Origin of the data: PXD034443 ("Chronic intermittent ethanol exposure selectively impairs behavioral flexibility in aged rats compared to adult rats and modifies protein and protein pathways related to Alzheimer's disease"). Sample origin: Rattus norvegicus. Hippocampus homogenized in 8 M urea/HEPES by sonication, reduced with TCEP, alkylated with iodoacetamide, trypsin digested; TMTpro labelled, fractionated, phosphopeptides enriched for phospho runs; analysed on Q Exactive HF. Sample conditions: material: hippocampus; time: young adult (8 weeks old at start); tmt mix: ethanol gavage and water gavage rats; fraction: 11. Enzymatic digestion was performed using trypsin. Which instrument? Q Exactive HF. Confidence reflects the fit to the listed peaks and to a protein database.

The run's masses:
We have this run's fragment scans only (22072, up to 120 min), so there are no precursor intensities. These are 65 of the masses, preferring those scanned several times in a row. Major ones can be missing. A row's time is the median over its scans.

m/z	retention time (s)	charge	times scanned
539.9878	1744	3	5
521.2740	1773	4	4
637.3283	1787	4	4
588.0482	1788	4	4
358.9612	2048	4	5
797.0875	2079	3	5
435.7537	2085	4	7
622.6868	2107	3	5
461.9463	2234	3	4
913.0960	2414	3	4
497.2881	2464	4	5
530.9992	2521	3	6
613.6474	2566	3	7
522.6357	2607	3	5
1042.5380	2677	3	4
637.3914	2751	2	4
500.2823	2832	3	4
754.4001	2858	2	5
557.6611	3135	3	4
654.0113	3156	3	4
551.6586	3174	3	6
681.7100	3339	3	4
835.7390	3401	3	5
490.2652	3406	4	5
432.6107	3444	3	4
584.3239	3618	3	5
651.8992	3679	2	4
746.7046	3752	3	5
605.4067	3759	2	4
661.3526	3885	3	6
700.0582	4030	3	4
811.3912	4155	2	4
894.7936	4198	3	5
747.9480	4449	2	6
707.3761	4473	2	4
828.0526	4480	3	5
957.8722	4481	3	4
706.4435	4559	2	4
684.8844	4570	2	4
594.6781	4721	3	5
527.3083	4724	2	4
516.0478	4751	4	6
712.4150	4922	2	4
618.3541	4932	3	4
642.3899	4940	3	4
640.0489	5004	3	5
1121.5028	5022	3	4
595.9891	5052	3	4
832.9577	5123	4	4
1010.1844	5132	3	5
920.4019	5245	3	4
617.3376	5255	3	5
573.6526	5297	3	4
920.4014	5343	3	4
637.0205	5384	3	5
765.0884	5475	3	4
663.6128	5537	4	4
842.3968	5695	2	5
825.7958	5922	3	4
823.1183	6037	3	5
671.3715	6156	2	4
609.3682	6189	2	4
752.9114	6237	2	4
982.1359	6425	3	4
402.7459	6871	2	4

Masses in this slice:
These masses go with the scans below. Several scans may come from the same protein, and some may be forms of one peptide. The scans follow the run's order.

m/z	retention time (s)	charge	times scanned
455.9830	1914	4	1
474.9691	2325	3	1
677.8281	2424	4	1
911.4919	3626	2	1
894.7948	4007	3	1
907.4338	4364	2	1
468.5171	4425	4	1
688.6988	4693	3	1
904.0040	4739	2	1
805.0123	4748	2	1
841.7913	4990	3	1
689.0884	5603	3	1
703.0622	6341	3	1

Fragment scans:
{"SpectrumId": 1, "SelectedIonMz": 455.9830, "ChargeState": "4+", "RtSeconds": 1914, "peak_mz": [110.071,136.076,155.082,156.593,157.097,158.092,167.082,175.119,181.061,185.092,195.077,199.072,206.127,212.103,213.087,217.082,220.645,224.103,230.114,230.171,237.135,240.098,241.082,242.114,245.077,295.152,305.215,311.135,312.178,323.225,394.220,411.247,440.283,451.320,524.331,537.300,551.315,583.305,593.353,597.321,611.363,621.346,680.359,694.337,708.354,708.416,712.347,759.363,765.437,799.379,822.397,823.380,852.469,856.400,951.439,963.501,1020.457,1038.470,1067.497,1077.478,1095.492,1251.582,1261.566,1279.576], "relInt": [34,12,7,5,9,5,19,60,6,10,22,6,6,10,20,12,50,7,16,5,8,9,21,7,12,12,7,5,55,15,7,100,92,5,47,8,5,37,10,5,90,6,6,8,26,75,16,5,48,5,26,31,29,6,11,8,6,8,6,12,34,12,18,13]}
Candidate sequences: {"(tmtpro)-QEYDESGPSIVHR": "confident"}
Source protein: Actin, cytoplasmic 2 (Actg1, P63259) (or a close relative)
Explained peaks: 175.119 (y1), 312.178 (y2), 156.593 (y2++), 411.247 (y3), 206.127 (y3++), 524.331 (y4), 611.363 (y5), 708.416 (y6), 765.437 (y7), 852.469 (y8), 158.092 (y1-NH3), 295.152 (y2-NH3), 394.220 (y3-NH3), 593.353 (y5-H2O), 963.501 (y9-H2O), 708.354 (b3-NH3), 822.397 (b4-H2O), 823.380 (b4-NH3), 951.439 (b5-H2O), 1038.470 (b6-H2O), 1095.492 (b7-H2O), 1279.576 (b9-H2O), 155.082 (internal GP), 157.097 (internal PS-CO), 167.082 (internal PS-H2O), 185.092 (internal PS), 199.072 (internal ES-H2O), 217.082 (internal ES), 224.103 (internal SGP-H2O), 237.135 (internal VH), 242.114 (internal SGP), 245.077 (internal DE), 110.071 (imm(H)), 136.076 (imm(Y)), 305.215 (cleaved tag)

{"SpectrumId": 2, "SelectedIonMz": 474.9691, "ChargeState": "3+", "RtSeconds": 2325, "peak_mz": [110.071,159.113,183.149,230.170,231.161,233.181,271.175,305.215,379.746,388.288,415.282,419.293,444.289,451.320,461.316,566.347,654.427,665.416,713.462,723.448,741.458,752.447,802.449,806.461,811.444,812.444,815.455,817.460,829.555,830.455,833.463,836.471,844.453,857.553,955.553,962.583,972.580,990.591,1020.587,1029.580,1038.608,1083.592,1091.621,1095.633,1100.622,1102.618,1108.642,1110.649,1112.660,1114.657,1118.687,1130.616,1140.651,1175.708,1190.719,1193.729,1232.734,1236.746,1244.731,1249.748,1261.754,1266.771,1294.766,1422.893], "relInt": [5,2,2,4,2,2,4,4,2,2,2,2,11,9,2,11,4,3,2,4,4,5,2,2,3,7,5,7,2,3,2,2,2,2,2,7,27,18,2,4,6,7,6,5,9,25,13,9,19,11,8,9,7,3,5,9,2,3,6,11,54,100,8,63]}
Candidate sequences: {"(tmtpro)-RPLSVDK(tmtpro)": "probable"}
Source protein: CREB-regulated transcription coactivator 1 (Crtc1, Q157S1)
Explained peaks: 451.320 (y1), 566.347 (y2), 665.416 (y3), 752.447 (y4), 962.583 (y6), 461.316 (b1), 231.161 (b1++), 379.746 (b4++), 857.553 (b5), 972.580 (b6), 271.175 (b2-NH3++), 654.427 (b3-NH3), 741.458 (b4-NH3), 955.553 (b6-NH3), 829.555 (a5), 1422.893 (precursor), 305.215 (cleaved tag)

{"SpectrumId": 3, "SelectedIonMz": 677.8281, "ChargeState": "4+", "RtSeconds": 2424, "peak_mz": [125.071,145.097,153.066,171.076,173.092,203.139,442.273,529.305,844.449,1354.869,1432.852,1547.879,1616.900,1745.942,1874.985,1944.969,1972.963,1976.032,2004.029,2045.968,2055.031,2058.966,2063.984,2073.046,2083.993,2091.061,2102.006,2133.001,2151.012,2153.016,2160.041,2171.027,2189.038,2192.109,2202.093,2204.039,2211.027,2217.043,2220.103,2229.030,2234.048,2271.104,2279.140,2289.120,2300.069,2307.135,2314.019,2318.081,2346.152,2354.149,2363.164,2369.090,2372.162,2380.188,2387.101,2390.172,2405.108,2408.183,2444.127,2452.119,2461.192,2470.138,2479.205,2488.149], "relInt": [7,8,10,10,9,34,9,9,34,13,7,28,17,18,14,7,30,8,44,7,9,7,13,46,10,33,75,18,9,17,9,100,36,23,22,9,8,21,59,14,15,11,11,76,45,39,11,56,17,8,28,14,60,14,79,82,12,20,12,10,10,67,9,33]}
Candidate sequences: {"(tmtpro)-HSVTDK(tmtpro)RDS(ph)EEESESTAL": "likely", "(tmtpro)-HSVTDK(tmtpro)RDSEEES(ph)ESTAL": "unlikely"}
Too few site-determining ions to place the modification firmly.
Source protein: Rho GTPase-activating protein 44 (Arhgap44, F1LQX4)
Explained peaks, assuming the first: 203.139 (y2), 442.273 (b1), 529.305 (b2), 844.449 (b5), 1432.852 (b7), 1547.879 (b8), 1972.963 (b11), 2102.006 (b12), 2189.038 (b13), 2318.081 (b14), 2405.108 (b15), 1616.900 (b9-H3PO4), 1745.942 (b10-H3PO4), 1874.985 (b11-H3PO4), 2004.029 (b12-H3PO4), 2083.993 (b12-H2O), 2091.061 (b13-H3PO4), 2171.027 (b13-H2O), 2220.103 (b14-H3PO4), 2300.069 (b14-H2O), 2307.135 (b15-H3PO4), 2387.101 (b15-H2O), 2408.183 (b16-H3PO4), 2488.149 (b16-H2O), 2479.205 (b17-H3PO4), 1944.969 (a11), 145.097 (internal TA-CO), 173.092 (internal TA)

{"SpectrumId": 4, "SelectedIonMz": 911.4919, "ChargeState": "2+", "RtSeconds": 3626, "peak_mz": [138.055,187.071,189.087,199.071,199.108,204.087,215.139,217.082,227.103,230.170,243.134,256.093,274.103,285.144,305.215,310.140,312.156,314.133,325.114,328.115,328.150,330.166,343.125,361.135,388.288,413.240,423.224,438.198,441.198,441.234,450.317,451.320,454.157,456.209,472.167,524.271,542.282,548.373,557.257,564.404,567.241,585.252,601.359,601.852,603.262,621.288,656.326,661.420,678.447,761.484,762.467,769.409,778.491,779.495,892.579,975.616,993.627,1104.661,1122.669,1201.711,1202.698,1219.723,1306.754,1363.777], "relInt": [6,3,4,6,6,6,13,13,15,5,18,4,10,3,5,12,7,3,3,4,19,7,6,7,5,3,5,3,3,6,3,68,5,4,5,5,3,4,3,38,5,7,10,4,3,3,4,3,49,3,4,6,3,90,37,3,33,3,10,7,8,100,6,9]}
Candidate sequences: {"LESEGSPETLTNLK(tmtpro)": "confident"}
Source protein: Very-long-chain (3R)-3-hydroxyacyl-CoA dehydratase (Hacd3, A6J5D7)
Explained peaks: 451.320 (y1), 564.404 (y2), 678.447 (y3), 779.495 (y4), 892.579 (y5), 993.627 (y6), 1122.669 (y7), 1219.723 (y8), 1306.754 (y9), 1363.777 (y10), 243.134 (b2), 330.166 (b3), 603.262 (b6), 661.420 (y3-NH3), 761.484 (y4-H2O), 762.467 (y4-NH3), 975.616 (y6-H2O), 1104.661 (y7-H2O), 1201.711 (y8-H2O), 1202.698 (y8-NH3), 601.359 (y8-H2O++), 601.852 (y8-NH3++), 312.156 (b3-H2O), 441.198 (b4-H2O), 585.252 (b6-H2O), 215.139 (a2), 187.071 (internal EG), 189.087 (internal ES-CO), 199.071 (internal ES-H2O), 199.108 (internal PE-CO), 217.082 (internal ES), 227.103 (internal PE), 256.093 (internal SEG-H2O), 274.103 (internal SEG), 310.140 (internal PET-H2O), 314.133 (internal SPE), 328.150 (internal PET), 361.135 (internal SEGS), 441.234 (internal PETL), 542.282 (internal PETLT), 656.326 (internal PETLTN), 305.215 (cleaved tag)

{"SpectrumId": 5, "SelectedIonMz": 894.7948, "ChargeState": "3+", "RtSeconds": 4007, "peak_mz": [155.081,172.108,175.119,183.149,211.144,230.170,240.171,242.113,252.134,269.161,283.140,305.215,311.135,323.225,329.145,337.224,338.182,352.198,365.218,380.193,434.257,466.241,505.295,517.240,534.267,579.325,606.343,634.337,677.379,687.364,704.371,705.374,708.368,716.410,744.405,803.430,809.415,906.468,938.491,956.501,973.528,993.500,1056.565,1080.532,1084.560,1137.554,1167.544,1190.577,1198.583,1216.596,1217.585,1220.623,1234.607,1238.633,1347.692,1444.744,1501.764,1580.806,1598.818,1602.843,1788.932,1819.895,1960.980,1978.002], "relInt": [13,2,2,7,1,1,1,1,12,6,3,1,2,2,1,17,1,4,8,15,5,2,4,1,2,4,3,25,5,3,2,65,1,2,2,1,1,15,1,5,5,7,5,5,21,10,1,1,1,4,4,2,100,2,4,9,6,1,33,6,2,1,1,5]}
Candidate sequences: {"(tmtpro)-EAEAPPGQPGPLPGSSPTELQYR": "confident"}
Source protein: Arf-GAP with coiled-coil, ANK repeat and PH domain-containing protein (Acap3, A0A8I6A5L6)
Explained peaks: 175.119 (y1), 338.182 (y2), 466.241 (y3), 579.325 (y4), 708.368 (y5), 809.415 (y6), 906.468 (y7), 993.500 (y8), 1080.532 (y9), 1137.554 (y10), 1234.607 (y11), 1347.692 (y12), 1444.744 (y13), 1501.764 (y14), 1598.818 (y15), 1978.002 (y19), 434.257 (b1), 505.295 (b2), 634.337 (b3), 705.374 (b4), 956.501 (b7), 1084.560 (b8), 1238.633 (b10), 1602.843 (b14), 1216.596 (y11-H2O), 1217.585 (y11-NH3), 1580.806 (y15-H2O), 1960.980 (y19-NH3), 687.364 (b4-H2O), 938.491 (b7-H2O), 1220.623 (b10-H2O), 606.343 (a3), 677.379 (a4), 1056.565 (a8), 155.081 (internal PG), 183.149 (internal PL-CO), 211.144 (internal PL), 242.113 (internal PGS), 252.134 (internal PPG), 283.140 (internal PGQ), 329.145 (internal PGSS), 365.218 (internal PGPL), 380.193 (internal PPGQ), 534.267 (internal PPGQPG), 305.215 (cleaved tag)

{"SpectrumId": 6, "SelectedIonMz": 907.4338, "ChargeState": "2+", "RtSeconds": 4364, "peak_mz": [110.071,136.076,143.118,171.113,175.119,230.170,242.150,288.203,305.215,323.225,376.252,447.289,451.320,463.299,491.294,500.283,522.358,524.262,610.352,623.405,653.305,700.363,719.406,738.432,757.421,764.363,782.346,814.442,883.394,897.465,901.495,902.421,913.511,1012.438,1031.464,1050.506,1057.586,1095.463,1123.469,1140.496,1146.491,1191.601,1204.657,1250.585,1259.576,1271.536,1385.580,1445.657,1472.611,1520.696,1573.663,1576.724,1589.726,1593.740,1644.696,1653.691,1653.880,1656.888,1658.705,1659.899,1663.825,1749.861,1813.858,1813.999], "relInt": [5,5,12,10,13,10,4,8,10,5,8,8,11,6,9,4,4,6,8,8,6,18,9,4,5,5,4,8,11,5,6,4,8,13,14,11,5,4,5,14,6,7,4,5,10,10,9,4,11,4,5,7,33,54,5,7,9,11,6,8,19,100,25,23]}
Candidate sequences: {"(tmtpro)-WLDESDAEM(ox)ELR": "probable"}
Source protein: Very-long-chain (3R)-3-hydroxyacyl-CoA dehydratase (Hacd3, A6J5D7)
Explained peaks: 175.119 (y1), 288.203 (y2), 764.363 (y6), 1095.463 (y9), 491.294 (b1), 719.406 (b3), 1050.506 (b6), 1250.585 (b8), 500.283 (y4-CH4SO), 700.363 (y6-CH4SO), 902.421 (y8-CH4SO), 1031.464 (y9-CH4SO), 1146.491 (y10-CH4SO), 1259.576 (y11-CH4SO), 463.299 (a1), 1813.858 (precursor), 305.215 (cleaved tag)

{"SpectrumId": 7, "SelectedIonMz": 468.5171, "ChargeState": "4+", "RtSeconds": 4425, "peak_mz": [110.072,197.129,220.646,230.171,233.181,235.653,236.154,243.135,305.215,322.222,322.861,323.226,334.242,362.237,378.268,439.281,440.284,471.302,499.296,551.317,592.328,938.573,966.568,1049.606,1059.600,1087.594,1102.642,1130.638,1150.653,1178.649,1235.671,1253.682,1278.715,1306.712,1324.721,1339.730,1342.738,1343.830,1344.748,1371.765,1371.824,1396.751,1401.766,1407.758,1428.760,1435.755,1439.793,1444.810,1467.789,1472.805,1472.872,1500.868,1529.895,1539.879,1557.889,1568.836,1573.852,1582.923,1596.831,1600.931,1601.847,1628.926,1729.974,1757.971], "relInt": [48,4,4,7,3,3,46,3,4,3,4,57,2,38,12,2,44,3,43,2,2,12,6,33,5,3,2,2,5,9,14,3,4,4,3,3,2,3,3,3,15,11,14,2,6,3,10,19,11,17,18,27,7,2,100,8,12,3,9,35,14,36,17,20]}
Candidate sequences: unidentified

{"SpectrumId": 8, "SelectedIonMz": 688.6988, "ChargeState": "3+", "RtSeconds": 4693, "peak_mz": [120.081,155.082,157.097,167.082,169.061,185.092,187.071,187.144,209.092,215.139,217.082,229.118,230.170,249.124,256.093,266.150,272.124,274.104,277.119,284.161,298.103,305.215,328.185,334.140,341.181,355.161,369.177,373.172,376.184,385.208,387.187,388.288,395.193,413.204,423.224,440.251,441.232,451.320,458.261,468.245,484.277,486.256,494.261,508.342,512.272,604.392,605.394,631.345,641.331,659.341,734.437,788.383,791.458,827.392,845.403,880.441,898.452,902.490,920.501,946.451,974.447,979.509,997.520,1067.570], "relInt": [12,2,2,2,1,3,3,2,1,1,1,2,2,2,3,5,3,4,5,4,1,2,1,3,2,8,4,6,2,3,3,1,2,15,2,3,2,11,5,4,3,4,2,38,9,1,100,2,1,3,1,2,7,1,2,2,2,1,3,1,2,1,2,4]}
Candidate sequences: {"VGDTIPSVEVFEGEPGK(tmtpro)": "confident"}
Source protein: Peroxiredoxin-5, mitochondrial (Prdx5, Q9R063)
Explained peaks: 451.320 (y1), 508.342 (y2), 605.394 (y3), 734.437 (y4), 791.458 (y5), 920.501 (y6), 1067.570 (y7), 157.097 (b2), 272.124 (b3), 373.172 (b4), 486.256 (b5), 898.452 (b9), 997.520 (b10), 902.490 (y6-H2O), 355.161 (b4-H2O), 468.245 (b5-H2O), 880.441 (b9-H2O), 979.509 (b10-H2O), 458.261 (a5), 155.082 (internal PG), 167.082 (internal PS-H2O), 169.061 (internal EG-H2O), 185.092 (internal PS), 187.071 (internal EG), 187.144 (internal TI-CO), 215.139 (internal TI), 217.082 (internal DT), 229.118 (internal VE), 249.124 (internal FE-CO), 256.093 (internal GDT-H2O), 266.150 (internal PSV-H2O), 274.104 (internal GDT), 277.119 (internal FE), 284.161 (internal PSV), 328.185 (internal VEV), 334.140 (internal FEG), 376.184 (internal EVF), 387.187 (internal GDTI), 413.204 (internal PSVE), 512.272 (internal PSVEV), 659.341 (internal PSVEVF), 120.081 (imm(F)), 305.215 (cleaved tag)

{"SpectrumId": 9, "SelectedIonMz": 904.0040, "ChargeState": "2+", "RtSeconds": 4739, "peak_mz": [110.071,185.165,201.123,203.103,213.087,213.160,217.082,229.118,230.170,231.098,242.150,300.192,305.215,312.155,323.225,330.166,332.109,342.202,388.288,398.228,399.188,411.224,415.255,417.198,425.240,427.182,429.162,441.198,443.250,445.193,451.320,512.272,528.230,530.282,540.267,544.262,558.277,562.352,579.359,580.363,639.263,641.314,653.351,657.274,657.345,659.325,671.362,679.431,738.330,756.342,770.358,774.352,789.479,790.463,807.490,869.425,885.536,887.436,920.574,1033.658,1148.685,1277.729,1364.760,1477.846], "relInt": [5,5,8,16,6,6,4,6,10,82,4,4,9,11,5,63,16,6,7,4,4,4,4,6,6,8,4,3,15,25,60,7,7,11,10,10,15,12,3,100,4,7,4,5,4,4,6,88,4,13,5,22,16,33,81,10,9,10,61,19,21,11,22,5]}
Candidate sequences: {"TEVLSEDLLQVEK(tmtpro)": "confident"}
Source protein: Rho GTPase-activating protein 44 (Arhgap44, F1LQX4)
Explained peaks: 451.320 (y1), 580.363 (y2), 679.431 (y3), 807.490 (y4), 920.574 (y5), 1033.658 (y6), 1148.685 (y7), 1277.729 (y8), 1364.760 (y9), 1477.846 (y10), 231.098 (b2), 330.166 (b3), 443.250 (b4), 530.282 (b5), 659.325 (b6), 774.352 (b7), 887.436 (b8), 562.352 (y2-H2O), 789.479 (y4-H2O), 790.463 (y4-NH3), 213.087 (b2-H2O), 312.155 (b3-H2O), 425.240 (b4-H2O), 512.272 (b5-H2O), 641.314 (b6-H2O), 756.342 (b7-H2O), 869.425 (b8-H2O), 203.103 (a2), 415.255 (a4), 185.165 (internal VL-CO), 201.123 (internal LS), 213.160 (internal VL), 217.082 (internal SE), 229.118 (internal EV), 242.150 (internal LQ), 300.192 (internal VLS), 332.109 (internal SED), 342.202 (internal EVL), 445.193 (internal LSED), 305.215 (cleaved tag)

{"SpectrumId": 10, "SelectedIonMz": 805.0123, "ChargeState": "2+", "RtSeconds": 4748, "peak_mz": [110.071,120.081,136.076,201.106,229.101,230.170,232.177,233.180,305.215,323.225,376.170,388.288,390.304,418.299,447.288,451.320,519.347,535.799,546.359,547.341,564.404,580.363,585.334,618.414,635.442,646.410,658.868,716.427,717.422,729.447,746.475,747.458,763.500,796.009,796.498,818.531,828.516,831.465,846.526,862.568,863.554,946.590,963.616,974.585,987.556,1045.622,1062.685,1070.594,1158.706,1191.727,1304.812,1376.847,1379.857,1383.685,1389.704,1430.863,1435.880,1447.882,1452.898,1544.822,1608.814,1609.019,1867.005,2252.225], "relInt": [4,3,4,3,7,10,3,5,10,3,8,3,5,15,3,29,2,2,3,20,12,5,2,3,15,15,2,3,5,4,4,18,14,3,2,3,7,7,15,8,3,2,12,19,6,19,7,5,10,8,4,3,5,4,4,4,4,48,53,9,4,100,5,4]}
Candidate sequences: {"(tmtpro)-LEVTVQALK(tmtpro)": "confident"}
Source protein: Myosin heavy chain 14 (Myh14, A0A8I6A9A3)
Explained peaks: 451.320 (y1), 564.404 (y2), 635.442 (y3), 763.500 (y4), 862.568 (y5), 963.616 (y6), 1062.685 (y7), 1191.727 (y8), 418.299 (b1), 547.341 (b2), 646.410 (b3), 747.458 (b4), 846.526 (b5), 974.585 (b6), 1045.622 (b7), 1158.706 (b8), 746.475 (y4-NH3), 946.590 (y6-NH3), 729.447 (b4-H2O), 828.516 (b5-H2O), 390.304 (a1), 519.347 (a2), 618.414 (a3), 818.531 (a5), 796.009 (precursor-H2O++), 796.498 (precursor-NH3++), 1609.019 (precursor), 305.215 (cleaved tag)

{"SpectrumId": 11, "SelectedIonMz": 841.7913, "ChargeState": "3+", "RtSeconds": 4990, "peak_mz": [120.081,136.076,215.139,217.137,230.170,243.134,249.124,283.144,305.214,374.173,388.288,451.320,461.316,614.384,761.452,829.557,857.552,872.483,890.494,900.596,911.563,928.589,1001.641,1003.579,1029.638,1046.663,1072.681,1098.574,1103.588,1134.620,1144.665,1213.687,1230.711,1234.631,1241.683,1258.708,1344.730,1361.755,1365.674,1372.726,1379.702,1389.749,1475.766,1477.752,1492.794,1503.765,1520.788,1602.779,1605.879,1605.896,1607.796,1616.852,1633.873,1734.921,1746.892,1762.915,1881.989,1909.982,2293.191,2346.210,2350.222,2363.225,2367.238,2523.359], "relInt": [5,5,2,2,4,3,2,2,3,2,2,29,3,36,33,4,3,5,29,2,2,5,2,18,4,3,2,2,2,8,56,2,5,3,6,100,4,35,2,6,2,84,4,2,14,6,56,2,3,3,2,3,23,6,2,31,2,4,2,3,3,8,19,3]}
Candidate sequences: {"(tmtpro)-RPLSVATDNMMLEFYK(tmtpro)": "confident"}
Source protein: Rho GTPase-activating protein 44 (Arhgap44, F1LQX4)
Explained peaks: 451.320 (y1), 614.384 (y2), 761.452 (y3), 890.494 (y4), 1003.579 (y5), 1134.620 (y6), 1379.702 (y8), 461.316 (b1), 857.552 (b5), 928.589 (b6), 1029.638 (b7), 1144.665 (b8), 1258.708 (b9), 1389.749 (b10), 1520.788 (b11), 1633.873 (b12), 1762.915 (b13), 1909.982 (b14), 872.483 (y4-H2O), 911.563 (b6-NH3), 1241.683 (b9-NH3), 1372.726 (b10-NH3), 1503.765 (b11-NH3), 1616.852 (b12-NH3), 829.557 (a5), 900.596 (a6), 1001.641 (a7), 1230.711 (a9), 1361.755 (a10), 1492.794 (a11), 1605.879 (a12), 1734.921 (a13), 1881.989 (a14), 2523.359 (precursor), 215.139 (internal LE-CO), 243.134 (internal LE), 374.173 (internal MLE), 120.081 (imm(F)), 136.076 (imm(Y)), 305.214 (cleaved tag)

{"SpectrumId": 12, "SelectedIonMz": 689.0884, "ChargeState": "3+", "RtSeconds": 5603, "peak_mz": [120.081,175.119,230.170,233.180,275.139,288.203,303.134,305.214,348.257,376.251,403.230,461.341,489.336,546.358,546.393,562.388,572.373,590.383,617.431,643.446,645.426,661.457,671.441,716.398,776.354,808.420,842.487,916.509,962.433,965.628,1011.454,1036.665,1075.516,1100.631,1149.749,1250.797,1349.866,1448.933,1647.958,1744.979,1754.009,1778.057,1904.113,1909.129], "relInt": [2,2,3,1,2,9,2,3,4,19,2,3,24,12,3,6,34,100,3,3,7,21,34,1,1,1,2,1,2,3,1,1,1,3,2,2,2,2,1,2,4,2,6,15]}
Candidate sequences: {"(tmtpro)-LK(tmtpro)DALTVVVDDLR": "probable"}
Source protein: Arf-GAP with coiled-coil, ANK repeat and PH domain-containing protein (Acap3, A0A8I6A5L6)
Explained peaks: 175.119 (y1), 288.203 (y2), 403.230 (y3), 716.398 (y6), 916.509 (y8), 1100.631 (y10), 1647.958 (y12), 965.628 (b3), 1036.665 (b4), 1149.749 (b5), 1250.797 (b6), 1349.866 (b7), 1448.933 (b8), 1778.057 (b11), 305.214 (cleaved tag)

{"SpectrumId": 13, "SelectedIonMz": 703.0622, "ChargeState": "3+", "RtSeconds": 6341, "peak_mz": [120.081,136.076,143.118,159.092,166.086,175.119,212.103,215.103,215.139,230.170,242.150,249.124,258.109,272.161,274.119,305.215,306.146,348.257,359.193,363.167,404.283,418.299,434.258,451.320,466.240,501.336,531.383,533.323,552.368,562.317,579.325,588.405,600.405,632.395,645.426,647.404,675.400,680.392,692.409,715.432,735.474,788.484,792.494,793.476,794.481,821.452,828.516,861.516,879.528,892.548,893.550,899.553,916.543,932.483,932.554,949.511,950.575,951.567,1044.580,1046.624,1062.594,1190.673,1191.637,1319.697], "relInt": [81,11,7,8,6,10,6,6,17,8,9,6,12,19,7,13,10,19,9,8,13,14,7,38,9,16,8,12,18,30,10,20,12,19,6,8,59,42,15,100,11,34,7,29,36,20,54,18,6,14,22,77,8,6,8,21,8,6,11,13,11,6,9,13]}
Candidate sequences: {"(tmtpro)-EQLIQELQELLQYR": "confident"}
Source protein: Myomegalin (Pde4dip, Q9WUJ3)
Explained peaks: 175.119 (y1), 466.240 (y3), 579.325 (y4), 692.409 (y5), 821.452 (y6), 949.511 (y7), 1062.594 (y8), 1191.637 (y9), 1319.697 (y10), 434.258 (b1), 562.317 (b2), 675.400 (b3), 788.484 (b4), 916.543 (b5), 932.483 (y7-NH3), 1044.580 (y8-H2O), 647.404 (a3), 136.076 (imm(Y)), 305.215 (cleaved tag)

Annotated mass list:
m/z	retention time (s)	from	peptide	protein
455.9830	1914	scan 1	(tmtpro)-QEYDESGPSIVHR	Actg1 (or a close relative)
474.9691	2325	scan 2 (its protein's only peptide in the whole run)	(tmtpro)-RPLSVDK(tmtpro)	Crtc1 (rests on one peptide)
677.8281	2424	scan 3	(tmtpro)-HSVTDK(tmtpro)RDS(ph)EEESESTAL (site uncertain)	Arhgap44
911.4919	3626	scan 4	LESEGSPETLTNLK(tmtpro)	Hacd3
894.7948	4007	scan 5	(tmtpro)-EAEAPPGQPGPLPGSSPTELQYR	Acap3
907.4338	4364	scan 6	(tmtpro)-WLDESDAEM(ox)ELR	Hacd3
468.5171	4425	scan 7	no label	-
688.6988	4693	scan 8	VGDTIPSVEVFEGEPGK(tmtpro)	Prdx5
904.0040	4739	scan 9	TEVLSEDLLQVEK(tmtpro)	Arhgap44
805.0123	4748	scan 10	(tmtpro)-LEVTVQALK(tmtpro)	Myh14
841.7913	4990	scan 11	(tmtpro)-RPLSVATDNMMLEFYK(tmtpro)	Arhgap44
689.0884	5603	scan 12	(tmtpro)-LK(tmtpro)DALTVVVDDLR	Acap3
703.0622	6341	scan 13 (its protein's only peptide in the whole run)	(tmtpro)-EQLIQELQELLQYR	Pde4dip (rests on one peptide)

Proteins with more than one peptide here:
- Scans 3, 9 and 11: 3 peptides of Rho GTPase-activating protein 44 (Arhgap44, F1LQX4). These scans cover residues 22-34, 490-505 and 797-814 of its 814 residues.
- Scans 4 and 6: 2 peptides of Very-long-chain (3R)-3-hydroxyacyl-CoA dehydratase (Hacd3, A6J5D7). These scans cover residues 110-121 and 133-146 of its 362 residues.
- Scans 5 and 12: 2 peptides of Arf-GAP with coiled-coil, ANK repeat and PH domain-containing protein (Acap3, A0A8I6A5L6). These scans cover residues 304-316 and 797-819 of its 910 residues.